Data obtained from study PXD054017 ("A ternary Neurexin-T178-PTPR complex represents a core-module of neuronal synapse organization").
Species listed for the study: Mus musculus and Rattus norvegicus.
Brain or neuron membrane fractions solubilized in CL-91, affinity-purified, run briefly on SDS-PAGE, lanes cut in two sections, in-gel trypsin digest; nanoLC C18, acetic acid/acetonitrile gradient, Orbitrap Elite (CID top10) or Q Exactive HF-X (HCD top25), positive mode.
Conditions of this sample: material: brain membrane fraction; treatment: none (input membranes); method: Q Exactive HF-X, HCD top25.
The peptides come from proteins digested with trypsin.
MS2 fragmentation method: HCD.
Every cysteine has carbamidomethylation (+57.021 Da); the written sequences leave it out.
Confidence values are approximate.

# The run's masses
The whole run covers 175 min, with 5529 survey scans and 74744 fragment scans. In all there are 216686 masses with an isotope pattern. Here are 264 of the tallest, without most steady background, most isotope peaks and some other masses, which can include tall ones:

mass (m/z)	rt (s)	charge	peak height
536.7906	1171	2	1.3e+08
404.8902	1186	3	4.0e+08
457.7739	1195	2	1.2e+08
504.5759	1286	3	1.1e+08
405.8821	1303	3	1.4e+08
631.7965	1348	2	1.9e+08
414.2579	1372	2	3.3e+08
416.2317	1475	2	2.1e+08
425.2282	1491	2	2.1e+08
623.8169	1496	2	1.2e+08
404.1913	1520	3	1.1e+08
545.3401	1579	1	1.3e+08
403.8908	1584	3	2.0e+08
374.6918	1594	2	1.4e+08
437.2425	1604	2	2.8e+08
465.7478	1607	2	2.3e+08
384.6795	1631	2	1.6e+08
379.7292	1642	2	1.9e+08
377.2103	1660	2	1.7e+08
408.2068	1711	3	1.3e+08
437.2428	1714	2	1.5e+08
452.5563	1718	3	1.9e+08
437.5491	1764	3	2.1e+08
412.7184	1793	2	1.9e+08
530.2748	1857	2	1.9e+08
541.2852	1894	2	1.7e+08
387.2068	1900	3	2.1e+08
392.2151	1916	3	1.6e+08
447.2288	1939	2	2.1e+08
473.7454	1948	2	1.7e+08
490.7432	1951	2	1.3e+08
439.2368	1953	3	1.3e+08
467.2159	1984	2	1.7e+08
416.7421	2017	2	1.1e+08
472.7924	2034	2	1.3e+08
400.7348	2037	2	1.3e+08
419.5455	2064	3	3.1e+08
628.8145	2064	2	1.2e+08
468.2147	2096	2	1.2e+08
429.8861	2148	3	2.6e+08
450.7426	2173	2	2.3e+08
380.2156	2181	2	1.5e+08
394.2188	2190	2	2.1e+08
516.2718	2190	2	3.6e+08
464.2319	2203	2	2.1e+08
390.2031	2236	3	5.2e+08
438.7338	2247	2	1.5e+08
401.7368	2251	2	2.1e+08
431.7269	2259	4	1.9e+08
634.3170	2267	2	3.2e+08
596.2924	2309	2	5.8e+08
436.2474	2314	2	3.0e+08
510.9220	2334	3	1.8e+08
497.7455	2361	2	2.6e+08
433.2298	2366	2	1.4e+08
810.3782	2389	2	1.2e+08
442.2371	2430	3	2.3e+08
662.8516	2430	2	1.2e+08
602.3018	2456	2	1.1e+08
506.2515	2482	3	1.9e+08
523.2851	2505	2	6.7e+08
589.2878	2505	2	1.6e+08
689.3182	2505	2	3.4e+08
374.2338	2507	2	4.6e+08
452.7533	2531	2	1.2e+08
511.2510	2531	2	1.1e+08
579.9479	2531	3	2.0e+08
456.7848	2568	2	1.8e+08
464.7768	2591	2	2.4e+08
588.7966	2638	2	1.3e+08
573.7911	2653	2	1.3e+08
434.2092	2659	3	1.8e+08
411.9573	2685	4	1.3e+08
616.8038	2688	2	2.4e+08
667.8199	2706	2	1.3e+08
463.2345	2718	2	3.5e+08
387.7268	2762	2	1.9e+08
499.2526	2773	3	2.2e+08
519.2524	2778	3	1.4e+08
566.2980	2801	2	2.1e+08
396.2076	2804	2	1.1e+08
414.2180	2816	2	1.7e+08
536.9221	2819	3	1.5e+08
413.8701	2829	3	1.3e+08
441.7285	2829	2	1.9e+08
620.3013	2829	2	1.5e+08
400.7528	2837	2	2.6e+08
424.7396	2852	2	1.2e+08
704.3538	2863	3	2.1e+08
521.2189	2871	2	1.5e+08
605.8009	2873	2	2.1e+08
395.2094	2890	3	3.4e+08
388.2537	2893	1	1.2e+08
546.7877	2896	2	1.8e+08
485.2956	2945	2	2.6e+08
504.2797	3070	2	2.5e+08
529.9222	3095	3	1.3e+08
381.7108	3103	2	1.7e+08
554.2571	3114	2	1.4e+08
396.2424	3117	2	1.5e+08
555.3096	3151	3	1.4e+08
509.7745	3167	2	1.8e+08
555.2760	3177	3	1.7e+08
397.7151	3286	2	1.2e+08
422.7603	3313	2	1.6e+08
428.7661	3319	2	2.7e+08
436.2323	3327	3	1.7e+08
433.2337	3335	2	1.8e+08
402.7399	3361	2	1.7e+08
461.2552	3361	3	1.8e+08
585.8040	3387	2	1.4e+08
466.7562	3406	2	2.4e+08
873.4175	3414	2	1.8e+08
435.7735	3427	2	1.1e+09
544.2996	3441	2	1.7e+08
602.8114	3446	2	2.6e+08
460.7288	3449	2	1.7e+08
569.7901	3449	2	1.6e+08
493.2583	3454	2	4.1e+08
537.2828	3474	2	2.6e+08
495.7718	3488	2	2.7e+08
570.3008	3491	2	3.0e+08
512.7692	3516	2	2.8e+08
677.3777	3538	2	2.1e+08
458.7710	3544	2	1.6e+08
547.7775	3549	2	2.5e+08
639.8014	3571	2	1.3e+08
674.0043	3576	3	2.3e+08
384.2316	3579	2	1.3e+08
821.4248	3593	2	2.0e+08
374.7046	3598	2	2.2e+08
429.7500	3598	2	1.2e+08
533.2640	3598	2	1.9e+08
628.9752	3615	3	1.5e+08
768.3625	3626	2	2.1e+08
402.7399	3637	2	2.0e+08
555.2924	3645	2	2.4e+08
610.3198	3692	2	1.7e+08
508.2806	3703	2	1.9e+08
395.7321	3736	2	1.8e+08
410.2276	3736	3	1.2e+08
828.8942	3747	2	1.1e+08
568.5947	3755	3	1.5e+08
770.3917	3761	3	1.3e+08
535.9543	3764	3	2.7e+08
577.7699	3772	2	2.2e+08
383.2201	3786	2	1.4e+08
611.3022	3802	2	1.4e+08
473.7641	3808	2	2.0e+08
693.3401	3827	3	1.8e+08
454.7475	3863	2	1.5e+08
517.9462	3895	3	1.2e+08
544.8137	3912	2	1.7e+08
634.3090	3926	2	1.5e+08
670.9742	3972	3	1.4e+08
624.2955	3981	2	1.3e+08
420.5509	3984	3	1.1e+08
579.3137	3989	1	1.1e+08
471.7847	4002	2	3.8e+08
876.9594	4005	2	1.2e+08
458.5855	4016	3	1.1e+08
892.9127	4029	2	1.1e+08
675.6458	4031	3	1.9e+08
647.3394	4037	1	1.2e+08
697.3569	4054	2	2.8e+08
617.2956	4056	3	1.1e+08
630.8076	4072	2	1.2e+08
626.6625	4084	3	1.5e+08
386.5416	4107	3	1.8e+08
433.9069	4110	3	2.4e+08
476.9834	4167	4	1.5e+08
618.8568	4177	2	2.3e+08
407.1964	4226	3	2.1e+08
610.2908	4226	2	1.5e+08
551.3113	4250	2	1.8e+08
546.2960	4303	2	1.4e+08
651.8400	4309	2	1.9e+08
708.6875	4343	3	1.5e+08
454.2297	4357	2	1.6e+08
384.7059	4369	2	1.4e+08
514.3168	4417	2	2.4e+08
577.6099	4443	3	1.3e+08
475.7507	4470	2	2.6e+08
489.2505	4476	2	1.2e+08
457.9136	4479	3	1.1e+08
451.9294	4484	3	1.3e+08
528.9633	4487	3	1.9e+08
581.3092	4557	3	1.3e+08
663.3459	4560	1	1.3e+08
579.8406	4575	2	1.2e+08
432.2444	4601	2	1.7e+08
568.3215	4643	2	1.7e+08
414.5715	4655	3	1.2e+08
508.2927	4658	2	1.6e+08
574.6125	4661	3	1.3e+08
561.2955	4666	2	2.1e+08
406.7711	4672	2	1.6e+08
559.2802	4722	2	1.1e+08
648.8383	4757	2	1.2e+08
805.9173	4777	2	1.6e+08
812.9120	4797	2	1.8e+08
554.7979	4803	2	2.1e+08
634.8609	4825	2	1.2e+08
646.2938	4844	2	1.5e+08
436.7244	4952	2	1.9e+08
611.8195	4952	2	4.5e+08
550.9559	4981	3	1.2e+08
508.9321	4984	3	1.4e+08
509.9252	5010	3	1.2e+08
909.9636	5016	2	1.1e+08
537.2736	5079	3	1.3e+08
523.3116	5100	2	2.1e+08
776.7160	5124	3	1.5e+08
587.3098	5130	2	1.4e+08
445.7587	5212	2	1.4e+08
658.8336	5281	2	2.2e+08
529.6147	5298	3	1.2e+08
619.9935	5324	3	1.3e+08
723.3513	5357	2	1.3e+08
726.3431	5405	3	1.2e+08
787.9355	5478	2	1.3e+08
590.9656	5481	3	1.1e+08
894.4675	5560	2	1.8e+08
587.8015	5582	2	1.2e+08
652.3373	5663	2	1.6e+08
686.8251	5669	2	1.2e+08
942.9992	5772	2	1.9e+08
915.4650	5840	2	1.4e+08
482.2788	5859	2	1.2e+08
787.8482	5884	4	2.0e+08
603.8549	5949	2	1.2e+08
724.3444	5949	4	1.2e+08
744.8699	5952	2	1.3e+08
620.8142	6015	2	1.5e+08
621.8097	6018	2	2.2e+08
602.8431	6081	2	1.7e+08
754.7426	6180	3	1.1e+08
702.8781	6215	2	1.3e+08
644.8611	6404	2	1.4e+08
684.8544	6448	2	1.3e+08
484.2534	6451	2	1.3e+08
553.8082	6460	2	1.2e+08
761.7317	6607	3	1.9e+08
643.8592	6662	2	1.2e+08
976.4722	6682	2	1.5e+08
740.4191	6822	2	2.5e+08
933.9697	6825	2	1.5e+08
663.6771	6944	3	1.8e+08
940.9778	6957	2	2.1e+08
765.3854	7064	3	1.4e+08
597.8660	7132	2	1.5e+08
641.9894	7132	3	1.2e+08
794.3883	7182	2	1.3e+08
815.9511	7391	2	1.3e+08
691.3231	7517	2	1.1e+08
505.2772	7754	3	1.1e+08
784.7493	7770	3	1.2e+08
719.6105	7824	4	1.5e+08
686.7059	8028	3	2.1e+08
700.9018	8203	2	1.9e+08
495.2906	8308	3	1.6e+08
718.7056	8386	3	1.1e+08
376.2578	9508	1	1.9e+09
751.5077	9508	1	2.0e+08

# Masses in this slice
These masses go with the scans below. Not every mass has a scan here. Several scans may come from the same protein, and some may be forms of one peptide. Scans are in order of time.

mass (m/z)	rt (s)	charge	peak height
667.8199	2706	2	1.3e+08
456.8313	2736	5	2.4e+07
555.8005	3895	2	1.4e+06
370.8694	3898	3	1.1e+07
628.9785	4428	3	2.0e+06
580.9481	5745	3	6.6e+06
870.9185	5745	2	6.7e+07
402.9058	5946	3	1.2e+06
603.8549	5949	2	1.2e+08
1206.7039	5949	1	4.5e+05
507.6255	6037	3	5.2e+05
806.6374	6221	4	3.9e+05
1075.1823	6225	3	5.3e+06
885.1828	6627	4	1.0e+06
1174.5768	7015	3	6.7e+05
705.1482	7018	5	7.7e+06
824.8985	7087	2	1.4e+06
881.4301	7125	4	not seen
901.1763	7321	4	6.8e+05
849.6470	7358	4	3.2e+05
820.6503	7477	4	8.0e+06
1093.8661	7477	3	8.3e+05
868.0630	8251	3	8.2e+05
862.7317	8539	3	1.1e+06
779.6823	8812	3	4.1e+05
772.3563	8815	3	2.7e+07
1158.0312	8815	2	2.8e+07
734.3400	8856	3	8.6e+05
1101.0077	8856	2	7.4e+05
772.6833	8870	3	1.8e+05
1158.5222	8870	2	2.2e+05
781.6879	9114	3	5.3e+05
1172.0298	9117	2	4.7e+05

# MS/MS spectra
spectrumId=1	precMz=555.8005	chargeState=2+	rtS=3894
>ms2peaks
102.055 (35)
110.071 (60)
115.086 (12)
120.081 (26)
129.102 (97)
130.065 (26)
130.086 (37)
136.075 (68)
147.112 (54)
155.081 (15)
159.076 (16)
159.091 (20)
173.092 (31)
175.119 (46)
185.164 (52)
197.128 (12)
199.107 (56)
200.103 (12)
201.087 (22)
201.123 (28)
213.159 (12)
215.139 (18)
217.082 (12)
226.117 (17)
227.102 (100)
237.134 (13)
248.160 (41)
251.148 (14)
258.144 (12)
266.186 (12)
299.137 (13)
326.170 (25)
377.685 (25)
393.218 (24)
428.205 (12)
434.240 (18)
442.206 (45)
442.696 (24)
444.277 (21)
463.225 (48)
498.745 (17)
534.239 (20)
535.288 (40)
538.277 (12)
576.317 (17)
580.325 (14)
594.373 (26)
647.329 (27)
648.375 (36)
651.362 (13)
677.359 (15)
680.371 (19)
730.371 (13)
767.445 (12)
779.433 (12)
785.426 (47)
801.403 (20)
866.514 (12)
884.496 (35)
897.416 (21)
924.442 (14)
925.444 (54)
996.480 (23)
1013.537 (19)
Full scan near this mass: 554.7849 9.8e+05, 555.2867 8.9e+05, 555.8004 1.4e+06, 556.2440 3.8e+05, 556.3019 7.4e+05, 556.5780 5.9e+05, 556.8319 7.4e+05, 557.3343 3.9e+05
Peptide call: PEVHLTWTK
Reliability: 99%
Competing matches: none
Annotation: 102.055 immonium E, 110.071 immonium H, 129.102 y1-H2O, 130.086 y1-NH3, 147.112 y1, 159.091 immonium W, 197.128 int. LT-H2O, 199.107 a2, 215.139 int. LT, 227.102 b2, 237.134 int. VH, 248.160 y2, 251.148 int. HL, 326.170 b3, 393.218 y6^2, 434.240 y3, 463.225 b4, 535.288 y4, 538.277 int. HLTW, 576.317 b5, 648.375 y5, 677.359 b6, 785.426 y6, 884.496 y7, 1013.537 y8

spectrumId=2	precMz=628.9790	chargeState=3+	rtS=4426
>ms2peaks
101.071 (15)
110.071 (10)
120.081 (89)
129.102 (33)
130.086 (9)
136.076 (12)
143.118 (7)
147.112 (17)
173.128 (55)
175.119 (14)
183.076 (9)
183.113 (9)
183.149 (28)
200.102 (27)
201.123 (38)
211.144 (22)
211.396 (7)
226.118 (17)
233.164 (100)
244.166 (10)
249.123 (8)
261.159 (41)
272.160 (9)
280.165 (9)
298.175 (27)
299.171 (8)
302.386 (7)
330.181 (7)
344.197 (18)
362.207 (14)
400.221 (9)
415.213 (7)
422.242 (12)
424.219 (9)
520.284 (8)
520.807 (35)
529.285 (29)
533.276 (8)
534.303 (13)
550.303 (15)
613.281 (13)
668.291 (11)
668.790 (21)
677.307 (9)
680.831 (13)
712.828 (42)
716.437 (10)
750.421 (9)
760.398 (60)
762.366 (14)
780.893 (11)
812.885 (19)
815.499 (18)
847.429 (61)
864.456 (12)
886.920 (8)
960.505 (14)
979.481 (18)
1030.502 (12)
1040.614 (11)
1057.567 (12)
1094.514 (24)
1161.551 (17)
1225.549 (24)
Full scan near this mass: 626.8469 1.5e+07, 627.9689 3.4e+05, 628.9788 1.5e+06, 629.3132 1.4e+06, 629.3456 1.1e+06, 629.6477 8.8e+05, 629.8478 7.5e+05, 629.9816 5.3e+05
Peptide call: IFTVAQMDDNSIQM(ox)KK
Reliability: 99%
Competing matches: none
Annotation: 101.071 immonium Q, 120.081 immonium F, 129.102 y1-H2O, 130.086 y1-NH3, 147.112 y1, 173.128 int. TV-CO, 183.113 int. TV-H2O, 200.102 int. AQ, 201.123 int. TV, 233.164 a2, 249.123 int. FT, 261.159 b2, 272.160 int. TVA, 299.171 int. VAQ, 344.197 b3-H2O, 362.207 b3, 400.221 int. TVAQ, 422.242 y3, 424.219 y7-NH3^2, 533.276 y4-NH3, 550.303 y4, 613.281 y10^2, 668.790 y11-NH3^2, 677.307 y11^2, 680.831 y12-CH4SO^2, 712.828 y12^2, 750.421 y6, 762.366 y13^2, 780.893 y14-CH4SO^2, 812.885 y14^2, 847.429 y7-NH3, 864.456 y7, 979.481 y8, 1030.502 y9-CH4SO, 1094.514 y9, 1161.551 y10-CH4SO, 1225.549 y10

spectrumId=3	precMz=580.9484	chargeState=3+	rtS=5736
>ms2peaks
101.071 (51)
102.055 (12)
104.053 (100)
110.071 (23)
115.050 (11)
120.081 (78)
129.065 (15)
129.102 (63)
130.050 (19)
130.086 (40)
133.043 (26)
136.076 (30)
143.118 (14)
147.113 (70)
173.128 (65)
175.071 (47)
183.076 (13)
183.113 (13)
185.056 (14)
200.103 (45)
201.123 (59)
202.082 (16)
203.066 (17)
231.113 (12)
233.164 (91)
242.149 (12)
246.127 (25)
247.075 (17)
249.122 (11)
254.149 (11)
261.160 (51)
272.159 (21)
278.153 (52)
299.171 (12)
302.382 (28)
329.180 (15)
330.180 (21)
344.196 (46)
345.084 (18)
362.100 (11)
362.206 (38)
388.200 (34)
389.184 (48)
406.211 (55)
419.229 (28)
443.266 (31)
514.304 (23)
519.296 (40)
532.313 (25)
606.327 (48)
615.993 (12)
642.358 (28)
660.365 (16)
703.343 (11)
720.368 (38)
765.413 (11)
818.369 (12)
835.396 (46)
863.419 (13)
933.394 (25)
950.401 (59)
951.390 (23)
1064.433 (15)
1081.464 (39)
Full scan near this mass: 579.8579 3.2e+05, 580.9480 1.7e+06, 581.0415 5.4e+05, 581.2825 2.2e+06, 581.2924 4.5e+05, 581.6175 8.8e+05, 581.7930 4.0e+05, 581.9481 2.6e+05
Relative to scan 2, the neutral mass is about 144.09 Da lighter. Recurring here: scan 2's b2, b3 and y1. Moved by the same mass: scan 2's y3 to 278.153 (y2 here), y4 to 406.211 (y3 here), y6 to 606.327 (y5 here), y7 to 720.368 (y6 here), y8 to 835.396 (y7 here).
Peptide call: IFTVAQMDDNSIQMK
Reliability: 99%
Competing matches: none
Annotation: 101.071 immonium Q, 104.053 immonium M, 120.081 immonium F, 129.102 y1-H2O, 130.086 y1-NH3, 147.113 y1, 173.128 int. TV-CO, 183.113 int. TV-H2O, 200.103 int. AQ, 201.123 int. TV, 202.082 int. NS, 231.113 int. FT-H2O, 233.164 a2, 242.149 int. IQ, 247.075 int. MD, 249.122 int. FT, 254.149 int. TVA-H2O, 261.160 b2, 272.159 int. TVA, 278.153 y2, 299.171 int. VAQ, 329.180 int. SIQ, 344.196 b3-H2O, 362.100 int. MDD, 362.206 b3, 388.200 y3-H2O, 389.184 y3-NH3, 406.211 y3, 419.229 int. FTVA, 443.266 b4-H2O, 514.304 b5-H2O, 519.296 y4, 532.313 b5, 606.327 y5, 642.358 b6-H2O, 660.365 b6, 703.343 y6-NH3, 720.368 y6, 818.369 y7-NH3, 835.396 y7, 933.394 y8-NH3, 1064.433 y9-NH3, 1081.464 y9

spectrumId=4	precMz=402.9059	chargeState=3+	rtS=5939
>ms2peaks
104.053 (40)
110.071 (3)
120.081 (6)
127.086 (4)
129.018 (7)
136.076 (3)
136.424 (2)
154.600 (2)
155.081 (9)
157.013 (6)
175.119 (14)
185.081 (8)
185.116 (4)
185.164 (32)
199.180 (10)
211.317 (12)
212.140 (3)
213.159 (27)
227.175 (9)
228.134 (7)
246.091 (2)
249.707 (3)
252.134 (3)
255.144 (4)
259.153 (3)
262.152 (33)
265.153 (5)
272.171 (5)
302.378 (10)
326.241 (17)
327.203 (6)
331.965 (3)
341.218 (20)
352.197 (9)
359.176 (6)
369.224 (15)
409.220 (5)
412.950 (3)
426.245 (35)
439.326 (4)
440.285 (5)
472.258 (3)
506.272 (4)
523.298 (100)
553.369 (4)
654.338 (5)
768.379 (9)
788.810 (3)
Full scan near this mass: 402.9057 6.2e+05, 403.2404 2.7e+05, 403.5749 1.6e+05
Peptide call: LVLLNMPGPPR
Reliability: 99%
Competing matches: none
Annotation: 104.053 immonium M, 127.086 int. PG-CO, 155.081 int. PG, 175.119 y1, 185.116 y3^2, 185.164 a2, 199.180 int. LL-CO, 213.159 b2, 227.175 int. LL, 228.134 int. LN, 246.091 int. NM, 252.134 int. PGP, 255.144 y2-NH3, 262.152 y5^2, 272.171 y2, 326.241 b3, 341.218 int. LLN, 352.197 y3-NH3, 359.176 int. LNM, 369.224 y3, 409.220 y4-NH3, 426.245 y4, 439.326 b4, 440.285 int. VLLN, 472.258 int. LLNM, 506.272 y5-NH3, 523.298 y5, 553.369 b5, 654.338 y6, 768.379 y7

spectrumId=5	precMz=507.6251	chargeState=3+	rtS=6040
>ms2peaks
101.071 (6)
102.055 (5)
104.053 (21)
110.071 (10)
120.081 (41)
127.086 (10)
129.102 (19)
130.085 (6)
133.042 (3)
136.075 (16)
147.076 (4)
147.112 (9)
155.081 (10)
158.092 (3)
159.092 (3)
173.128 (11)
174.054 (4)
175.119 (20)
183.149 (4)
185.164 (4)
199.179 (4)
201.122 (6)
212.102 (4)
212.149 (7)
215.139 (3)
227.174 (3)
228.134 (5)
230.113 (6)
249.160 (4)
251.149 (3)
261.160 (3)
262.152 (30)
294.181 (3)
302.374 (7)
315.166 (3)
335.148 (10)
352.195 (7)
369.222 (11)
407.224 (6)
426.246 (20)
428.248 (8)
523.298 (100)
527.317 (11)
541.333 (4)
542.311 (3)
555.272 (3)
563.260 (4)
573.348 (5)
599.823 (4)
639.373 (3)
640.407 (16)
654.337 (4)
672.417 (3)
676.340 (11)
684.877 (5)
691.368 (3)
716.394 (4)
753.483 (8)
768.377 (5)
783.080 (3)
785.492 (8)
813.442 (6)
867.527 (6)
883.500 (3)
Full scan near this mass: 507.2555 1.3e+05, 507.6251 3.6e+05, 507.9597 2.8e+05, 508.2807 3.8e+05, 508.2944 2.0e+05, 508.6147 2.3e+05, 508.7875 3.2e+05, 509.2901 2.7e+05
Relative to scan 4, the neutral mass is about 314.16 Da heavier. Shared peaks include that scan's y1, y3, y4, y5, y5^2, y6 and y7. Moved by the same mass: scan 4's b2 to 527.317 (b5 here), b3 to 640.407 (b6 here), b4 to 753.483 (b7 here), b5 to 867.527 (b8 here).
Peptide call: DAKLVLLNMPGPPR
Reliability: 99%
Competing matches: none
Annotation: 104.053 immonium M, 127.086 int. PG-CO, 155.081 int. PG, 175.119 y1, 199.179 int. LL-CO, 227.174 int. LL, 228.134 int. LN, 262.152 y5^2, 315.166 b3, 352.195 y3-NH3, 369.222 y3, 426.246 y4, 428.248 b4, 523.298 y5, 527.317 b5, 640.407 b6, 654.337 y6, 753.483 b7, 768.377 y7, 867.527 b8

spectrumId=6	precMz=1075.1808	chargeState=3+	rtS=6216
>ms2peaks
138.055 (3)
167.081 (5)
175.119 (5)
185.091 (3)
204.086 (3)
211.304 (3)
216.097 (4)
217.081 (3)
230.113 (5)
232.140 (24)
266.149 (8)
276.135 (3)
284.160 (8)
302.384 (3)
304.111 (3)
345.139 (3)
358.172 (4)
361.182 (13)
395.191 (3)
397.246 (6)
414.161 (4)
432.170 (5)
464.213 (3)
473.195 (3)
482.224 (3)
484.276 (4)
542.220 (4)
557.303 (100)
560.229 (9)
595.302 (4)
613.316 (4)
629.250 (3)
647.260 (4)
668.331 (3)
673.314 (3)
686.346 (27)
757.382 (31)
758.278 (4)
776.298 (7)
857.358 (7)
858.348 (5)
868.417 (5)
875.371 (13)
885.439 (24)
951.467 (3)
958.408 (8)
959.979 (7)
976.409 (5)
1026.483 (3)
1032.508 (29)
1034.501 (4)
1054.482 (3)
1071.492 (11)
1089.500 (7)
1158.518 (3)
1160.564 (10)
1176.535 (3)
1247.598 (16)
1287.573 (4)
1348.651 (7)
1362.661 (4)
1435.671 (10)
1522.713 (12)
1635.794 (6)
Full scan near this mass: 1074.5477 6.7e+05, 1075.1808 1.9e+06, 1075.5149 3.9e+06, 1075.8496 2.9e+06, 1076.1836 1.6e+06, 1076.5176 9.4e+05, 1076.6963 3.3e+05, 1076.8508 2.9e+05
Peptide call: SDTQQSEVTLSEPSVLSSTSQFQAEPVEGR
Reliability: 99%
Competing matches: none
Annotation: 167.081 int. PS-H2O, 175.119 y1, 185.091 int. PS, 216.097 int. QS, 217.081 int. DT, 230.113 int. TQ, 232.140 y2, 266.149 int. PSV-H2O, 276.135 int. QF, 284.160 int. PSV, 304.111 b3, 345.139 int. DTQ, 358.172 int. TQQ, 361.182 y3, 397.246 int. PSVL, 414.161 b4-H2O, 432.170 b4, 464.213 int. TSQF, 473.195 int. DTQQ, 484.276 int. PSVLS, 542.220 b5-H2O, 557.303 y5, 560.229 b5, 629.250 b6-H2O, 647.260 b6, 668.331 y6-H2O, 686.346 y6, 757.382 y7, 776.298 b7, 857.358 b8-H2O, 858.348 b8-NH3, 868.417 y8-NH3, 875.371 b8, 885.439 y8, 951.467 y18-NH3^2, 958.408 b9-H2O, 959.979 y18^2, 976.409 b9, 1032.508 y9, 1071.492 b10-H2O, 1089.500 b10, 1158.518 b11-H2O, 1160.564 y10, 1176.535 b11, 1247.598 y11, 1287.573 b12-H2O, 1348.651 y12, 1435.671 y13, 1522.713 y14, 1635.794 y15

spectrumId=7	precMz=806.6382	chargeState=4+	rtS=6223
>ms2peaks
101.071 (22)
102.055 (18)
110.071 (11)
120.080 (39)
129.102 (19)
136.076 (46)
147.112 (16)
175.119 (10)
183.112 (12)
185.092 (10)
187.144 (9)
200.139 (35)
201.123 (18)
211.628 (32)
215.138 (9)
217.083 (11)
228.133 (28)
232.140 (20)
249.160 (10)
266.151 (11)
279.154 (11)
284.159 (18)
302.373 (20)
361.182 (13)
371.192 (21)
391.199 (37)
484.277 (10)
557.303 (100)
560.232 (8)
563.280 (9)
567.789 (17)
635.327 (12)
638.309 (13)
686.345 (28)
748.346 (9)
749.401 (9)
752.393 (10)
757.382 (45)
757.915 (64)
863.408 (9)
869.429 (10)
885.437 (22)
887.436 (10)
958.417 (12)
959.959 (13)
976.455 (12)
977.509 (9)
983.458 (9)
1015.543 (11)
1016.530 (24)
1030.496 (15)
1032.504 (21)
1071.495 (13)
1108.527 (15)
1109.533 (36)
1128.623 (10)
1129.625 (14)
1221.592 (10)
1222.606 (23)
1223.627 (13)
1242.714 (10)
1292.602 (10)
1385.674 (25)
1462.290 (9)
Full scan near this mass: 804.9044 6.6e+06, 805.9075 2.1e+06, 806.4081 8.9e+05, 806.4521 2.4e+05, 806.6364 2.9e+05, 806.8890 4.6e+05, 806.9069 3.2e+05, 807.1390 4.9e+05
The same neutral mass as scan 6, at another charge and at about the same time. The peaks in common include that scan's y2, y3, y5, y6, y7, y8, y9 and y18^2.
Peptide call: SDTQQSEVTLSEPSVLSSTSQFQAEPVEGR
Reliability: 90%
Competing matches: none
Annotation: 101.071 immonium Q, 102.055 immonium E, 120.080 immonium F, 175.119 y1, 232.140 y2, 266.151 int. PSV-H2O, 279.154 y5^2, 284.159 int. PSV, 361.182 y3, 484.277 int. PSVLS, 557.303 y5, 560.232 b5, 686.345 y6, 757.382 y7, 885.437 y8, 958.417 b9-H2O, 959.959 y18^2, 1032.504 y9, 1071.495 b10-H2O

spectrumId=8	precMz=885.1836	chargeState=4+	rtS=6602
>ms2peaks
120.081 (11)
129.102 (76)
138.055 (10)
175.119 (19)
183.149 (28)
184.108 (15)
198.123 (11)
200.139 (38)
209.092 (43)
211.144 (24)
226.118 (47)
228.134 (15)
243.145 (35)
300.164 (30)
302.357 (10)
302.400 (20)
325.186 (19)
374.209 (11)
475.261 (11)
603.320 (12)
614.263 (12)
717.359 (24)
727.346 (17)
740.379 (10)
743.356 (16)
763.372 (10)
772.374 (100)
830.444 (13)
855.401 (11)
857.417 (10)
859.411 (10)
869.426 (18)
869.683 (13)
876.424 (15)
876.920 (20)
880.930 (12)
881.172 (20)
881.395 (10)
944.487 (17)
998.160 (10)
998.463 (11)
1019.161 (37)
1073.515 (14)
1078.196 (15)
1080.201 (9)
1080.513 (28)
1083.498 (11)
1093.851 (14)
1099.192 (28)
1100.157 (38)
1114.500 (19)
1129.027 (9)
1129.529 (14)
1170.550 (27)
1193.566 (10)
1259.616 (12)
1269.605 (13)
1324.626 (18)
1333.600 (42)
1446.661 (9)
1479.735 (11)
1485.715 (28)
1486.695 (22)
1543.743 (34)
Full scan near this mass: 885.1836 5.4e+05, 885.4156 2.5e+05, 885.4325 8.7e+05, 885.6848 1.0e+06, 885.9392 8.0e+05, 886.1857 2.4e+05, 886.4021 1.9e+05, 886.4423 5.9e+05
Peptide call: NKGPSPVSSEGIKDFFSM(ox)KPEWENLNQSNVR
Reliability: 90%
Competing matches: none
Annotation: 120.081 immonium F, 175.119 y1, 200.139 int. NL-CO, 226.118 b2-NH3, 228.134 int. NL, 243.145 b2, 300.164 b3, 475.261 y4, 603.320 y5, 717.359 y6, 743.356 y12^2, 763.372 b15-H2O^2, 772.374 b15^2, 830.444 y7, 880.930 y14^2, 944.487 y8, 1073.515 y9, 1080.201 y28^3, 1099.192 y29^3, 1129.027 y18^2, 1129.529 y18^2 isotope, 1259.616 y10, 1269.605 y21-NH3^2, 1333.600 y22-H2O^2, 1485.715 y12, 1486.695 y12 isotope, 1543.743 b15

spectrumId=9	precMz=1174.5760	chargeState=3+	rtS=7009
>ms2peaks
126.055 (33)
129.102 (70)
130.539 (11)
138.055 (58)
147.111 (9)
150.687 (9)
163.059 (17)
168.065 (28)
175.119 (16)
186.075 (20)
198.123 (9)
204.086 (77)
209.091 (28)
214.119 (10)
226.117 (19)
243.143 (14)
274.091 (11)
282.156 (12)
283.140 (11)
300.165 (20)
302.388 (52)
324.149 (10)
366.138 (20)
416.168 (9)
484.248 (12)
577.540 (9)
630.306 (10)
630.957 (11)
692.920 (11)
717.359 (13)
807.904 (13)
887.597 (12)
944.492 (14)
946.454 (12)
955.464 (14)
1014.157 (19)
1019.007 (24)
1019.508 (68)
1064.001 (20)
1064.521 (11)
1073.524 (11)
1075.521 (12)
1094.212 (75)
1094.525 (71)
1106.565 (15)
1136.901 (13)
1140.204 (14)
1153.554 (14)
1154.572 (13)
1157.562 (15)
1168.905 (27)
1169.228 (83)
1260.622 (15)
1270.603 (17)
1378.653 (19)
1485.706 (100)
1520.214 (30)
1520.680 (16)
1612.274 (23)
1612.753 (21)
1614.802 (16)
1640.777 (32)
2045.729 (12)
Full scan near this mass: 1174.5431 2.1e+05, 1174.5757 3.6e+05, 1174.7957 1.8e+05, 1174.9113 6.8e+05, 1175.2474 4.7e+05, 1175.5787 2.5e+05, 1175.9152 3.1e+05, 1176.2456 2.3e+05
Compared with scan 8, the neutral mass is about 16.00 Da lighter. Shared peaks include that scan's b2, b3, y1, y6, y8, y9 and y12.
Peptide call: NKGPSPVSSEGIKDFFSMKPEWENLNQSNVR
Reliability: 90%
Competing matches: none
Annotation: 175.119 y1, 226.117 b2-NH3, 243.143 b2, 282.156 b3-H2O, 283.140 b3-NH3, 300.165 b3, 484.248 b5, 630.306 y10^2, 717.359 y6, 944.492 y8, 946.454 b18-NH3^2, 1019.007 b19^2, 1073.524 y9, 1153.554 b12, 1154.572 b12 isotope, 1168.905 precursor-NH3^3, 1169.228 precursor-NH3^3 isotope, 1485.706 y12

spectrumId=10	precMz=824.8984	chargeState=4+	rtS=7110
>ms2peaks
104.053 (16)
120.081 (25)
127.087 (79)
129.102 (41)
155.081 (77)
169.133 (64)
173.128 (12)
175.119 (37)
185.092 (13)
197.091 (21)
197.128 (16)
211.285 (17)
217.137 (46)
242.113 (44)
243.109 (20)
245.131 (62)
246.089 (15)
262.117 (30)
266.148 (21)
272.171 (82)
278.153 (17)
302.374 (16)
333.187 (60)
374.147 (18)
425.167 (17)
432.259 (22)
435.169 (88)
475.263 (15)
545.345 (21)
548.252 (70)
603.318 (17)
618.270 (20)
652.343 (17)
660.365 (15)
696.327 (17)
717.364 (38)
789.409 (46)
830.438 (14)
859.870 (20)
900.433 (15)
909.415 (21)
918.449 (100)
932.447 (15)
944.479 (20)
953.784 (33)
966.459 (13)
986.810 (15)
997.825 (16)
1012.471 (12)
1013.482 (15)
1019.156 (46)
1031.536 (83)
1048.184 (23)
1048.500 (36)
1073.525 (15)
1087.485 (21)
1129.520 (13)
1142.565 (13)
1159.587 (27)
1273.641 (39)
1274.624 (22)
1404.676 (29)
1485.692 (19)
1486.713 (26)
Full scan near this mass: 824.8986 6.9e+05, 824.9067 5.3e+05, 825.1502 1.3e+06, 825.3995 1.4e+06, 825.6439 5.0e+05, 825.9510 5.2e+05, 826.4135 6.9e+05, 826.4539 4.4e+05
Peptide call: GPSPVSSEGIKDFFSM(ox)KPEWENLNQSNVR picked at isotope +1
Reliability: 75%
Competing matches: GPSP(ox)VSSEGIKDFFSMKPEWENLNQSNVR picked at isotope +1 - 10%
The fragments leave the site open.
Annotation, taking the likeliest candidate: 104.053 immonium M, 120.081 immonium F, 127.087 a2, 155.081 b2, 175.119 y1, 242.113 b3, 475.263 y4, 603.318 y5, 717.364 y6, 830.438 y7, 944.479 y8, 1073.525 y9, 1485.692 y12, 1486.713 y12 isotope

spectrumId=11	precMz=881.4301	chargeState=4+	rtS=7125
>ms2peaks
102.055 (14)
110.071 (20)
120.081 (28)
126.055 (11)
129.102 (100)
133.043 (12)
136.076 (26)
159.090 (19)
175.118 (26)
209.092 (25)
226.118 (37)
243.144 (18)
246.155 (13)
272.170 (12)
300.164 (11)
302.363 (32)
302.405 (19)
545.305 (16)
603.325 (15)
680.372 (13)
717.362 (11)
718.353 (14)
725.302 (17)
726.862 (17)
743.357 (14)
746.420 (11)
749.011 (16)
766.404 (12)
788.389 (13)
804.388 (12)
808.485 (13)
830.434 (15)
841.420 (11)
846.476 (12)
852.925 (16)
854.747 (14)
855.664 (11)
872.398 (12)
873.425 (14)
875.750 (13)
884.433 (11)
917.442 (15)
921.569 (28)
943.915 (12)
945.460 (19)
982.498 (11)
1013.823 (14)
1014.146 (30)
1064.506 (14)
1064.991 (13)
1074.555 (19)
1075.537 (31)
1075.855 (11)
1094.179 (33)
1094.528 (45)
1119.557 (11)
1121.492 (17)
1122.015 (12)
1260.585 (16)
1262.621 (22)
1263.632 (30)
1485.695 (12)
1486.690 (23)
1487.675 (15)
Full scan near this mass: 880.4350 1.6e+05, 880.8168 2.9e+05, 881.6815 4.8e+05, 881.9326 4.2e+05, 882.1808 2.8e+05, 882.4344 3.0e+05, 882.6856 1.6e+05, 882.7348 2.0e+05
Compared with scan 9, the neutral mass is about 0.99 Da heavier. The peaks in common include scan 9's b2, b3, y1 and y6. Shifted by that mass: that scan's y8 to 945.460, y12 to 1486.690.
Peptide call: NKGPSPVSSEGIKDFFSMKPEWEN(deam)LNQSNVR
Reliability: 80%
Competing matches: NKGPSPVSSEGIKDFFSMKPEWENLN(deam)QSNVR - 10%
The fragments leave the site open.
Annotation, taking the likeliest candidate: 102.055 immonium E, 120.081 immonium F, 159.090 immonium W, 175.118 y1, 226.118 b2-NH3, 243.144 b2, 272.170 a3, 300.164 b3, 603.325 y5, 680.372 b7, 717.362 y6, 830.434 y7, 852.925 y30^4, 873.425 y14^2, 945.460 y8, 1013.823 y26^3, 1014.146 y26^3 isotope, 1094.179 y29^3, 1094.528 y29^3 isotope, 1121.492 y18^2, 1260.585 y10, 1263.632 b13-H2O, 1486.690 y12, 1487.675 y12 isotope

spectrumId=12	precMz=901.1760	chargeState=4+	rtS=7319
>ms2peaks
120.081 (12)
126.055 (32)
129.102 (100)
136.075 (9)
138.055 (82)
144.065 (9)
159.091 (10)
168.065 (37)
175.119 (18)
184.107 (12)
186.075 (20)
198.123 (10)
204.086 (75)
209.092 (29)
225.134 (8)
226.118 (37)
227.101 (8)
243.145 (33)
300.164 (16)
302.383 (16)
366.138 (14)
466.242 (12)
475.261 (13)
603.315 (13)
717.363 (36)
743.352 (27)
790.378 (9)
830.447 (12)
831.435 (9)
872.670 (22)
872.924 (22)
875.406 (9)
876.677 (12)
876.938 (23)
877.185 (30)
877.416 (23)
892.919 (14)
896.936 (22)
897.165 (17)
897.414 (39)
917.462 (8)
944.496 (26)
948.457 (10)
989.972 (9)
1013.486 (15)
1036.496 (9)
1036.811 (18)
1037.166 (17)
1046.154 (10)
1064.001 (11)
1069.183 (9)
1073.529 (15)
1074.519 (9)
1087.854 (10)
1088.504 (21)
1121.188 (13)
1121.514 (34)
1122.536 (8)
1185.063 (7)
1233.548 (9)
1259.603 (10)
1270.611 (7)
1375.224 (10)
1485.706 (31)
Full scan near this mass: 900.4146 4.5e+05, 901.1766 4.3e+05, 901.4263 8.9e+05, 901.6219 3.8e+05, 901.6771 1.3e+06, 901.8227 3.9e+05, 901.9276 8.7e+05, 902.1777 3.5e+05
Against scan 9, the neutral mass is about 79.97 Da heavier. The peaks in common include scan 9's b2, b3, y1, y6, y8, y9 and y12. Shifted by that mass: that scan's b12 to 1233.548.
Peptide call: NKGPS(ph)PVSSEGIKDFFSMKPEWENLNQSNVR
Reliability: 80%
Competing matches: NKGPSPVS(ph)SEGIKDFFSMKPEWENLNQSNVR - 10%; NKGPSPVSS(ph)EGIKDFFSMKPEWENLNQSNVR - 5%
The fragments leave the site open.
Annotation, taking the likeliest candidate: 120.081 immonium F, 159.091 immonium W, 175.119 y1, 225.134 b2-H2O, 226.118 b2-NH3, 243.145 b2, 300.164 b3, 466.242 b5-H3PO4, 475.261 y4, 603.315 y5, 717.363 y6, 743.352 y12^2, 790.378 y19^3, 830.447 y7, 872.670 y30^4, 872.924 y14^2, 876.677 precursor-H3PO4^4, 876.938 precursor-H3PO4^4 isotope, 877.185 precursor-H3PO4^4 2nd isotope, 944.496 y8, 989.972 y16^2, 1013.486 y26^3, 1073.529 y9, 1074.519 y9 isotope, 1185.063 y19^2, 1233.548 b12, 1259.603 y10, 1485.706 y12

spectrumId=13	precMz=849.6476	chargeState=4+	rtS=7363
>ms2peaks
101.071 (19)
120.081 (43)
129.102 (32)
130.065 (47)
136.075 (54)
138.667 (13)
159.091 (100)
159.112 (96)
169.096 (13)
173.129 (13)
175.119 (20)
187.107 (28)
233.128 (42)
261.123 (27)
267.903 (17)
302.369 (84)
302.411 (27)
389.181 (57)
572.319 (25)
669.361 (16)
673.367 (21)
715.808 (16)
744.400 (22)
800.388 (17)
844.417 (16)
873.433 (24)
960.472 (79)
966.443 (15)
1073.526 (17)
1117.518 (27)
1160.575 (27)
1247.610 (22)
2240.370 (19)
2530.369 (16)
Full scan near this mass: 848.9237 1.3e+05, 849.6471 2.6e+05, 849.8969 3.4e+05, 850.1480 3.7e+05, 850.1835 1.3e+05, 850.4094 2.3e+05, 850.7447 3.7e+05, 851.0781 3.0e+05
Peptide call: none found

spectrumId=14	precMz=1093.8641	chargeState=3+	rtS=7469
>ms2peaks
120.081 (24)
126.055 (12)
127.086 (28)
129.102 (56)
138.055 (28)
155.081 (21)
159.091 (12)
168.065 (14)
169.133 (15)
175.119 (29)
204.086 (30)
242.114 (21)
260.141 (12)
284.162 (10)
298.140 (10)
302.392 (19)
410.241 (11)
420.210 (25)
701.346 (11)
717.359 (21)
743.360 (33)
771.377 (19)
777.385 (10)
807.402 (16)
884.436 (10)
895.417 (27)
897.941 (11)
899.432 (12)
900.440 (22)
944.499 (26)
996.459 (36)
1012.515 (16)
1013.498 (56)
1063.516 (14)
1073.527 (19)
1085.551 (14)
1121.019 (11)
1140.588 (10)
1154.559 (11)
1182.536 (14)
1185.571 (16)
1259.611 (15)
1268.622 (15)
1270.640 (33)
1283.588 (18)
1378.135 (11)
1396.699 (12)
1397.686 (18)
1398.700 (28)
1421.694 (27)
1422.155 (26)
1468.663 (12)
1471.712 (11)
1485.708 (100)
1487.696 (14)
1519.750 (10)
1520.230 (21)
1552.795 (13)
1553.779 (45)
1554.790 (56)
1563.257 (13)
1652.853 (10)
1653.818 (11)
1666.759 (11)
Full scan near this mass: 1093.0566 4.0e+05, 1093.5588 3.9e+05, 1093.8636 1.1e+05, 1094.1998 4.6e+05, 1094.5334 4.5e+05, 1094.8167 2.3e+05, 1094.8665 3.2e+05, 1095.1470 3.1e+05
Against scan 9, this peptide measures about 242.14 Da lighter. Recurring here: scan 9's y1, y6, y8, y9 and y12. Shifted by that mass, divided by the ion's charge: that scan's b5 to 242.114 (b3 here), b19^2 to 897.941 (b17^2 here).
Peptide call: GPSPVSSEGIKDFFSMKPEWENLNQSNVR
Reliability: 90%
Competing matches: none
Annotation: 120.081 immonium F, 127.086 a2, 155.081 b2, 159.091 immonium W, 175.119 y1, 242.114 b3, 260.141 int. MK, 284.162 int. SPV, 717.359 y6, 743.360 y12^2, 807.402 y13^2, 897.941 b17^2, 944.499 y8, 1013.498 y26^3, 1063.516 y17^2, 1073.527 y9, 1121.019 y18^2, 1154.559 b12, 1259.611 y10, 1378.135 y23^2, 1421.694 y24^2, 1468.663 y12-NH3, 1485.708 y12, 1519.750 y26^2, 1520.230 y26^2 isotope, 1563.257 y27^2, 1666.759 b16
Another precursor seems to contribute: VFDAGDYSLLCSGPSEDGQTWTGGDFVSADK/3 at m/z 1094.48, with 420.210 y4, 895.417 y9, 996.459 y10, 1182.536 y11, 1283.588 y12

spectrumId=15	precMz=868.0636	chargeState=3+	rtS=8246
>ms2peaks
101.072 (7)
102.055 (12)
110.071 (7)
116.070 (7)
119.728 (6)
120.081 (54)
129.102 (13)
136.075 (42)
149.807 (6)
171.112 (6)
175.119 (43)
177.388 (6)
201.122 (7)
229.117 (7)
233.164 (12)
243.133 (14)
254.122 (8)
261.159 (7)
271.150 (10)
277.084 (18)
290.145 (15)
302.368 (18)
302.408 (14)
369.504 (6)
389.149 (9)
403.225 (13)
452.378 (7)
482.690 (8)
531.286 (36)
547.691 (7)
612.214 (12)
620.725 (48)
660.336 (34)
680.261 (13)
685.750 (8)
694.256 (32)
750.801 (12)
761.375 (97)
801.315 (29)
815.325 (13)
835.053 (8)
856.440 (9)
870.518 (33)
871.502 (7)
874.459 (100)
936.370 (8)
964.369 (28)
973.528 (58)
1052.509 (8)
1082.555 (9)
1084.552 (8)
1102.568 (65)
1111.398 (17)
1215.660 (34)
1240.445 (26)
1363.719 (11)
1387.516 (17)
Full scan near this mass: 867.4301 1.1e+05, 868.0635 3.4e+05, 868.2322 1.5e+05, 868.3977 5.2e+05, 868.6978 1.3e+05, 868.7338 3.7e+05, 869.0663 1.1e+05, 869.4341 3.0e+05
Peptide call: NRN(deam)GDENYM(ox)EFLEVLTEQLDR
Reliability: 75%
Competing matches: NRNGDEN(deam)YM(ox)EFLEVLTEQLDR - 15%
The fragments leave the site open.
Annotation, taking the likeliest candidate: 101.072 immonium Q, 102.055 immonium E, 120.081 immonium F, 136.075 b2^2, 175.119 y1, 201.122 int. EV-CO, 229.117 int. EV, 233.164 int. FL-CO, 243.133 int. LE, 254.122 b2-NH3, 261.159 int. FL, 271.150 b2, 277.084 int. M(ox)E, 290.145 y2, 403.225 y3, 482.690 b8^2, 531.286 y4, 547.691 b9-NH3^2, 612.214 b10-NH3^2, 620.725 b10^2, 660.336 y5, 685.750 b11-NH3^2, 694.256 b11^2, 750.801 b12^2, 761.375 y6, 801.315 b7, 815.325 b13^2, 856.440 y7-H2O, 874.459 y7, 936.370 a8, 964.369 b8, 973.528 y8, 1084.552 y9-H2O, 1102.568 y9, 1111.398 b9, 1215.660 y10, 1240.445 b10, 1387.516 b11

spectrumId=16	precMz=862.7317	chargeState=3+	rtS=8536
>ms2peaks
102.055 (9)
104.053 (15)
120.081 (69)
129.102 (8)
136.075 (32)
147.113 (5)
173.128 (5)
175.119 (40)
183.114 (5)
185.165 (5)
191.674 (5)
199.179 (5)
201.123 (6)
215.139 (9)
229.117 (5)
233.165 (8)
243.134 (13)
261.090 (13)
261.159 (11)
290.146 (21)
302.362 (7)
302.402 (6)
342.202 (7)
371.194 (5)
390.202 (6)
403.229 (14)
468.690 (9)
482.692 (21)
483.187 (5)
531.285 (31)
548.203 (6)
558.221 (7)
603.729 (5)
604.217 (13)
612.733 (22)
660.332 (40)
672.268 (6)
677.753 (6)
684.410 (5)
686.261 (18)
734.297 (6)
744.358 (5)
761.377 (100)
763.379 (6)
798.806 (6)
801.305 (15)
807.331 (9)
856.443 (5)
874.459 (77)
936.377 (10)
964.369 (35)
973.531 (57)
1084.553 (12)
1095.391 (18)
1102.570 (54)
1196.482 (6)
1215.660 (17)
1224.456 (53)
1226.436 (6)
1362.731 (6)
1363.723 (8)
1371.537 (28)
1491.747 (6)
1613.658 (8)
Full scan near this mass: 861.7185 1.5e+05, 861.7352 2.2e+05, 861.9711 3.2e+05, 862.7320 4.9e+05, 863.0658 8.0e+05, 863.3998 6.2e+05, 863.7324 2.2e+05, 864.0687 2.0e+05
Peptide call: NRN(deam)GDENYMEFLEVLTEQLDR
Reliability: 85%
Competing matches: N(deam)RNGDENYMEFLEVLTEQLDR - 10%
The fragments leave the site open.
Annotation, taking the likeliest candidate: 102.055 immonium E, 104.053 immonium M, 120.081 immonium F, 136.075 b2^2, 175.119 y1, 201.123 int. EV-CO, 215.139 int. LT, 229.117 int. EV, 233.165 int. FL-CO, 243.134 int. LE, 261.090 int. ME, 261.159 int. FL, 290.146 y2, 342.202 int. LEV, 371.194 int. EQL, 390.202 int. EFL, 403.229 y3, 482.692 b8^2, 483.187 b8^2 isotope, 531.285 y4, 548.203 b9^2, 558.221 b5, 603.729 b10-H2O^2, 604.217 b10-NH3^2, 612.733 b10^2, 660.332 y5, 677.753 b11-NH3^2, 686.261 b11^2, 734.297 b12-NH3^2, 744.358 y6-NH3, 761.377 y6, 798.806 b13-NH3^2, 801.305 b7, 807.331 b13^2, 856.443 y7-H2O, 874.459 y7, 936.377 a8, 964.369 b8, 973.531 y8, 1084.553 y9-H2O, 1095.391 b9, 1102.570 y9, 1215.660 y10, 1224.456 b10, 1362.731 y11, 1363.723 y11 isotope, 1371.537 b11, 1491.747 y12, 1613.658 b13

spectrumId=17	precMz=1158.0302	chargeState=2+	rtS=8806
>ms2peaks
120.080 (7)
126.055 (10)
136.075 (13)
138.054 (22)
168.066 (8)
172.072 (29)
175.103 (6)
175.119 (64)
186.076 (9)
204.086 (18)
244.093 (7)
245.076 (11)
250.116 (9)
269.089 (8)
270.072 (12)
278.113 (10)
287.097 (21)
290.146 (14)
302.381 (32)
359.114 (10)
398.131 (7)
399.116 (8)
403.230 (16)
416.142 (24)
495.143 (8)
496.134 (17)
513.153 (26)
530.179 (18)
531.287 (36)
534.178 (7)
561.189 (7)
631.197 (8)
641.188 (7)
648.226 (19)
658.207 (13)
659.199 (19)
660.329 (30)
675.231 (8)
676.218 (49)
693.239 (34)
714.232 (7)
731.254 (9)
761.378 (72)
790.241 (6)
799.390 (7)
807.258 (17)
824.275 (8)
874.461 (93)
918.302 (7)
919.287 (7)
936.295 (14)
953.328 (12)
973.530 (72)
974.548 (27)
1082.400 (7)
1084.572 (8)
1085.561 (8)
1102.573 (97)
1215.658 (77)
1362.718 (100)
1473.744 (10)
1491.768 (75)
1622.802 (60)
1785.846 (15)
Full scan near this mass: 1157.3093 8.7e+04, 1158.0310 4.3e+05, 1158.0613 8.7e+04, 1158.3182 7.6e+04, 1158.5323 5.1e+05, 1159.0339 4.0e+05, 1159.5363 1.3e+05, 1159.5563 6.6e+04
Relative to scan 16, the neutral mass is about 271.13 Da lighter. The peaks in common include scan 16's y5, y6, y7, y8, y9, y10, y11 and y12. Shifted by that mass: scan 16's b5 to 287.097 (b3 here), b7 to 530.179 (b5 here), b8 to 693.239 (b6 here), b10 to 953.328 (b8 here).
Peptide call: NGDENYMEFLEVLTEQLDR
Reliability: 99%
Competing matches: none
Annotation: 120.080 immonium F, 136.075 immonium Y, 172.072 b2, 175.119 y1, 244.093 int. EN, 245.076 int. DE, 250.116 int. NY-CO, 269.089 b3-H2O, 270.072 b3-NH3, 278.113 int. NY, 287.097 b3, 290.146 y2, 359.114 int. DEN, 398.131 b4-H2O, 399.116 b4-NH3, 403.230 y3, 416.142 b4, 513.153 b5-NH3, 530.179 b5, 531.287 y4, 660.329 y5, 675.231 b6-H2O, 676.218 b6-NH3, 693.239 b6, 761.378 y6, 807.258 b7-NH3, 874.461 y7, 936.295 b8-NH3, 953.328 b8, 973.530 y8, 974.548 y8 isotope, 1084.572 y9-H2O, 1085.561 y9-H2O isotope, 1102.573 y9, 1215.658 y10, 1362.718 y11, 1473.744 y12-H2O, 1491.768 y12, 1622.802 y13

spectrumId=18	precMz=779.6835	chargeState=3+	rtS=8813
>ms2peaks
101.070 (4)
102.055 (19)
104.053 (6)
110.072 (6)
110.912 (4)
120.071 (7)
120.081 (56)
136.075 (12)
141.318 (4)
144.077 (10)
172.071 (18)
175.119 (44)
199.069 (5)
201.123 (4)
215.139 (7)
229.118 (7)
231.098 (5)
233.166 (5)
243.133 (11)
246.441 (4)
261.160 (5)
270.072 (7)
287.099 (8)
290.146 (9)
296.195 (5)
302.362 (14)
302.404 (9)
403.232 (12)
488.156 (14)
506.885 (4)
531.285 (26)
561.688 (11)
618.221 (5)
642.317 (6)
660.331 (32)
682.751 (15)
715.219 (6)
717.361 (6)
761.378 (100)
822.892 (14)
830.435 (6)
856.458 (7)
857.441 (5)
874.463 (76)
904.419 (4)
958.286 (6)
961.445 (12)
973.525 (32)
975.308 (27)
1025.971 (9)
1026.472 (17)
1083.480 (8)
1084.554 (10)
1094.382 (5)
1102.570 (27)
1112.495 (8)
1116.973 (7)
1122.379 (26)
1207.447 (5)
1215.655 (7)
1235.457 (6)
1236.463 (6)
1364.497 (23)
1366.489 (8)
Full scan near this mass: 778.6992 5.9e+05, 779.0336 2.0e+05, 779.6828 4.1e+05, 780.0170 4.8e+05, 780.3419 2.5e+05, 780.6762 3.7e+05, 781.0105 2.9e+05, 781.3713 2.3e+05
Relative to scan 17, the neutral mass is about 21.98 Da heavier. Recurring here: that scan's y3, y4, y5, y6, y7, y8, y9 and y10. Moved by the same mass: scan 17's b8 to 975.308.
Peptide call: NGDENYMEFLEVLTEQLDR, carrying a sodium ion in place of a proton (+21.982 Da) at an undetermined site
Reliability: 90%
Competing matches: none
Annotation: 101.070 immonium Q, 102.055 immonium E, 104.053 immonium M, 120.081 immonium F, 136.075 immonium Y, 144.077 a2, 172.071 b2, 175.119 y1, 201.123 int. EV-CO, 215.139 int. LT, 229.118 int. EV, 231.098 int. TE, 233.166 int. FL-CO, 243.133 int. LE, 261.160 int. FL, 270.072 b3-NH3, 287.099 b3, 290.146 y2, 403.232 y3, 531.285 y4, 642.317 y5-H2O, 660.331 y5, 761.378 y6, 822.892 y13^2, 856.458 y7-H2O, 857.441 y7-NH3, 874.463 y7, 904.419 y14^2, 958.286 b8-NH3, 961.445 y15^2, 973.525 y8, 975.308 b8, 1025.971 y16^2, 1026.472 y16^2 isotope, 1083.480 y17^2, 1084.554 y9-H2O, 1094.382 a9, 1102.570 y9, 1122.379 b9, 1215.655 y10, 1235.457 b10, 1236.463 b10 isotope, 1364.497 b11

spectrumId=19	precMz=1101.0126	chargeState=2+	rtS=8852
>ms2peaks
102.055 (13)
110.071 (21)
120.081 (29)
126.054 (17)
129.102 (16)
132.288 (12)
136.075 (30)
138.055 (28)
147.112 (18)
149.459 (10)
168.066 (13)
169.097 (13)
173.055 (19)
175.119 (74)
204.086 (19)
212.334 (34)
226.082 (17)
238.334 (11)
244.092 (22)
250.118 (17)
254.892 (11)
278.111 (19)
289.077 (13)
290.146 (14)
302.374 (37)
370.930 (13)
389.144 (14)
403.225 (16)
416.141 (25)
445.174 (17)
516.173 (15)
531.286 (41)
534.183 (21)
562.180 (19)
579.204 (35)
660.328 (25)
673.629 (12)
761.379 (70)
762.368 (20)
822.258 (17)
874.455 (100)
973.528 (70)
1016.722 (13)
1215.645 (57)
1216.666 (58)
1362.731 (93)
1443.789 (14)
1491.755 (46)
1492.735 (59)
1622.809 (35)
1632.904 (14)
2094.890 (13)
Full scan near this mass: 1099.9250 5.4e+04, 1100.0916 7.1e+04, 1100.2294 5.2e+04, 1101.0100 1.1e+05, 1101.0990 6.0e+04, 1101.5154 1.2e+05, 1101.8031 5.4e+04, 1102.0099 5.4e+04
Against scan 17, this peptide measures about 114.04 Da lighter. Recurring here: that scan's y5, y6, y7, y8, y10, y11, y12 and y13. Moved by the same mass: that scan's b5 to 416.141 (b4 here), b6 to 579.204 (b5 here).
Peptide call: GDENYMEFLEVLTEQLDR
Reliability: 99%
Competing matches: none
Annotation: 102.055 immonium E, 120.081 immonium F, 136.075 immonium Y, 173.055 b2, 175.119 y1, 226.082 int. EN-H2O, 244.092 int. EN, 250.118 int. NY-CO, 278.111 int. NY, 290.146 y2, 403.225 y3, 416.141 b4, 531.286 y4, 562.180 b5-NH3, 579.204 b5, 660.328 y5, 761.379 y6, 822.258 b7-NH3, 874.455 y7, 973.528 y8, 1215.645 y10, 1216.666 y10 isotope, 1362.731 y11, 1491.755 y12, 1492.735 y12 isotope, 1622.809 y13

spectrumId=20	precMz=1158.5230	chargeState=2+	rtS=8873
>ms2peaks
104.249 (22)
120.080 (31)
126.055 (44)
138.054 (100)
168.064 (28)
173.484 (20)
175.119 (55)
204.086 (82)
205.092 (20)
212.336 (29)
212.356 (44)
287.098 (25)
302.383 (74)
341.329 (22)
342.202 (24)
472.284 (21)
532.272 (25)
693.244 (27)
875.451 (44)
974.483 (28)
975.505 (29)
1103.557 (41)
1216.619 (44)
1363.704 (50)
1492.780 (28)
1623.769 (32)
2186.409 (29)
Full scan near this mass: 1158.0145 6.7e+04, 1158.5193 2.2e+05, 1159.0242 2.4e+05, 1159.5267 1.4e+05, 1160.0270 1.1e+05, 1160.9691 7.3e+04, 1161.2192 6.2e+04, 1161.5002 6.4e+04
Relative to scan 17, the neutral mass is about 0.99 Da heavier. Shared peaks include that scan's b3, b6 and y1. Moved by the same mass: that scan's y4 to 532.272, y7 to 875.451, y9 to 1103.557, y10 to 1216.619, y11 to 1363.704.
Peptide call: NGDENYMEFLEVLTEQ(deam)LDR
Reliability: 95%
Competing matches: none
Annotation: 120.080 immonium F, 175.119 y1, 287.098 b3, 342.202 int. LEV, 532.272 y4, 693.244 b6, 875.451 y7, 1103.557 y9, 1216.619 y10, 1363.704 y11, 1492.780 y12, 1623.769 y13

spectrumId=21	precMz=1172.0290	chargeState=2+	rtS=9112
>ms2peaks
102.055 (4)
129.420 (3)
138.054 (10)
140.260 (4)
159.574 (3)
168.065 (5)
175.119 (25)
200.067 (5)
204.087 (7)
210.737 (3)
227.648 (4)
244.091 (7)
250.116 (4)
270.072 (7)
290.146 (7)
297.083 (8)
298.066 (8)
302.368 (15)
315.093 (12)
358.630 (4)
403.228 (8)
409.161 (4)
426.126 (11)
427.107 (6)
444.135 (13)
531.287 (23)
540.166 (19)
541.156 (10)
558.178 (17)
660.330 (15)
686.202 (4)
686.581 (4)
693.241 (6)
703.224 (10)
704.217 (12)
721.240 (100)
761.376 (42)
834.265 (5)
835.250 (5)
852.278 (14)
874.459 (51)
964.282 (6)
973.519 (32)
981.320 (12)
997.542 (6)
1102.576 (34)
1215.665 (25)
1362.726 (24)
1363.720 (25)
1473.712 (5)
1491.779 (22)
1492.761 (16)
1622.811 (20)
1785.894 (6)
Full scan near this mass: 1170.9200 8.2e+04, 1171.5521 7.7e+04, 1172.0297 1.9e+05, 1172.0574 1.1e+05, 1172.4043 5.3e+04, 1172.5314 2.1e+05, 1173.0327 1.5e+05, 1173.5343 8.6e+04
Compared with scan 17, the neutral mass is about 28.00 Da heavier. Recurring here: scan 17's y6, y7, y8, y9, y10, y11, y12 and y13. Moved by the same mass: scan 17's b2 to 200.067, b3 to 315.093, b4 to 444.135, b5 to 558.178, b6 to 721.240.
Peptide call: (fo)-NGDENYMEFLEVLTEQLDR
Reliability: 65%
Competing matches: none
Annotation: 102.055 immonium E, 175.119 y1, 200.067 b2, 244.091 int. EN, 290.146 y2, 297.083 b3-H2O, 298.066 b3-NH3, 315.093 b3, 403.228 y3, 426.126 b4-H2O, 427.107 b4-NH3, 444.135 b4, 531.287 y4, 540.166 b5-H2O, 541.156 b5-NH3, 558.178 b5, 660.330 y5, 693.241 a6, 703.224 b6-H2O, 704.217 b6-NH3, 721.240 b6, 761.376 y6, 834.265 b7-H2O, 835.250 b7-NH3, 852.278 b7, 874.459 y7, 964.282 b8-NH3, 973.519 y8, 981.320 b8, 1102.576 y9, 1215.665 y10, 1362.726 y11, 1363.720 y11 isotope, 1491.779 y12, 1492.761 y12 isotope, 1622.811 y13, 1785.894 y14

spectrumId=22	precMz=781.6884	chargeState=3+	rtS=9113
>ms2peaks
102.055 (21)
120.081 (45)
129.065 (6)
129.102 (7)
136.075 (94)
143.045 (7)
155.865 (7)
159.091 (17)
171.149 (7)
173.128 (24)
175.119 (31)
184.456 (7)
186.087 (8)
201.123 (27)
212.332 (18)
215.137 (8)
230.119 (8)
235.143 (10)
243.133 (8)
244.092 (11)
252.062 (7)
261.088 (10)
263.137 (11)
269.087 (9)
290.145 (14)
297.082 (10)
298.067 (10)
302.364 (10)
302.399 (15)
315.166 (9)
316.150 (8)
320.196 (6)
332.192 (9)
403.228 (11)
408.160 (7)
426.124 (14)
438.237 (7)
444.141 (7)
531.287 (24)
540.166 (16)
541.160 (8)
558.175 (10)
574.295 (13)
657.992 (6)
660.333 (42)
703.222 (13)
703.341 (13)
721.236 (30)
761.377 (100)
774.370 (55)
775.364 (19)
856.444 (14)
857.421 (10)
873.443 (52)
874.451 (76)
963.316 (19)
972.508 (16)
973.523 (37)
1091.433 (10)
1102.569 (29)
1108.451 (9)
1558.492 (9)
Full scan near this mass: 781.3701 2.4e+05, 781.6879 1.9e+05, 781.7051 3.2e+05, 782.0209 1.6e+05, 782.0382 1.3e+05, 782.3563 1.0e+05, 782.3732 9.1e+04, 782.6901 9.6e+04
Compared with scan 17, the neutral mass is about 28.00 Da heavier. Shared peaks include scan 17's y2, y3, y4, y5, y6, y7, y8 and y9. Moved by the same mass: that scan's b4 to 444.141, b5 to 558.175, b6 to 721.236.
Peptide call: (fo)-NGDENYMEFLEVLTEQLDR
Reliability: 85%
Competing matches: none
Annotation: 102.055 immonium E, 120.081 immonium F, 136.075 immonium Y, 143.045 b1, 175.119 y1, 215.137 int. LT, 243.133 int. LE, 244.092 int. EN, 261.088 int. ME, 290.145 y2, 297.082 b3-H2O, 298.067 b3-NH3, 403.228 y3, 408.160 int. MEF, 426.124 b4-H2O, 444.141 b4, 531.287 y4, 540.166 b5-H2O, 541.160 b5-NH3, 558.175 b5, 660.333 y5, 703.222 b6-H2O, 721.236 b6, 761.377 y6, 856.444 y7-H2O, 857.421 y7-NH3, 874.451 y7, 963.316 b8-H2O, 973.523 y8, 1102.569 y9

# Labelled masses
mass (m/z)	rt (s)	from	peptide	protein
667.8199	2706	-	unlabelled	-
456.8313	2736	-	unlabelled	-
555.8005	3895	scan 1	PEVHLTWTK	Slc12a5
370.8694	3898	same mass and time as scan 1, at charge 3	PEVHLTWTK	Slc12a5
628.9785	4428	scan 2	IFTVAQMDDNSIQM(ox)KK	Slc12a5 (or a close relative)
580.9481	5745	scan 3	IFTVAQMDDNSIQMK	Slc12a5 (or a close relative)
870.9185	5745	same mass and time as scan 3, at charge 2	IFTVAQMDDNSIQMK	Slc12a5 (or a close relative)
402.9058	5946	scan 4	LVLLNMPGPPR	Slc12a5 (or a close relative)
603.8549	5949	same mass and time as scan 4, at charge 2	LVLLNMPGPPR	Slc12a5 (or a close relative)
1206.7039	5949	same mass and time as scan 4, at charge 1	LVLLNMPGPPR	Slc12a5 (or a close relative)
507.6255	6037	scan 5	DAKLVLLNMPGPPR	Slc12a5
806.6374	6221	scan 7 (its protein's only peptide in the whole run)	SDTQQSEVTLSEPSVLSSTSQFQAEPVEGR	Ank2 (or a close relative) (rests on one peptide)
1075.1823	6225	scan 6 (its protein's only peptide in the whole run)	SDTQQSEVTLSEPSVLSSTSQFQAEPVEGR	Ank2 (or a close relative) (rests on one peptide)
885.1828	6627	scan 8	NKGPSPVSSEGIKDFFSM(ox)KPEWENLNQSNVR	Slc12a5
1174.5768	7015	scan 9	NKGPSPVSSEGIKDFFSMKPEWENLNQSNVR	Slc12a5
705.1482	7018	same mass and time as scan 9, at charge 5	NKGPSPVSSEGIKDFFSMKPEWENLNQSNVR	Slc12a5
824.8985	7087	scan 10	GPSPVSSEGIKDFFSM(ox)KPEWENLNQSNVR picked at isotope +1 (site uncertain)	Slc12a5
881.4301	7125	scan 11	NKGPSPVSSEGIKDFFSMKPEWEN(deam)LNQSNVR (site uncertain)	Slc12a5
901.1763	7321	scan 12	NKGPS(ph)PVSSEGIKDFFSMKPEWENLNQSNVR (site uncertain)	Slc12a5
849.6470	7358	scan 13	unlabelled	-
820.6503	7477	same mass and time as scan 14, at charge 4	GPSPVSSEGIKDFFSMKPEWENLNQSNVR	Slc12a5
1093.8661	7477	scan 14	GPSPVSSEGIKDFFSMKPEWENLNQSNVR	Slc12a5
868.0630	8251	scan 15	NRN(deam)GDENYM(ox)EFLEVLTEQLDR (site uncertain)	Slc12a5
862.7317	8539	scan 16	NRN(deam)GDENYMEFLEVLTEQLDR (site uncertain)	Slc12a5
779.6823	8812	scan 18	NGDENYMEFLEVLTEQLDR, carrying a sodium ion in place of a proton (+21.982 Da) at an undetermined site	Slc12a5
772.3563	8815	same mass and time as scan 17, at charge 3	NGDENYMEFLEVLTEQLDR	Slc12a5
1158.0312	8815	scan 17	NGDENYMEFLEVLTEQLDR	Slc12a5
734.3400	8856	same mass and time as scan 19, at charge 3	GDENYMEFLEVLTEQLDR	Slc12a5
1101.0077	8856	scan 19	GDENYMEFLEVLTEQLDR	Slc12a5
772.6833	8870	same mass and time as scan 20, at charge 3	NGDENYMEFLEVLTEQ(deam)LDR	Slc12a5
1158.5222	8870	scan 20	NGDENYMEFLEVLTEQ(deam)LDR	Slc12a5
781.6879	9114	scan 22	(fo)-NGDENYMEFLEVLTEQLDR	Slc12a5
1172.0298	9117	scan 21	(fo)-NGDENYMEFLEVLTEQLDR (uncertain)	Slc12a5, if the peptide is right

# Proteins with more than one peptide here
- Scans 1, 2, 3, 4, 5, 8, 9, 10, 11, 12, 14, 15, 16, 17, 18, 19, 20 and 22: 10 peptides of Solute carrier family 12 member 5 (Slc12a5, Q91V14). These scans cover residues 881-896, 1024-1032, 1040-1070 and 1088-1122 of its 1138 residues. 3 of the peptides could also come from a close relative. Scan 21 may belong here too.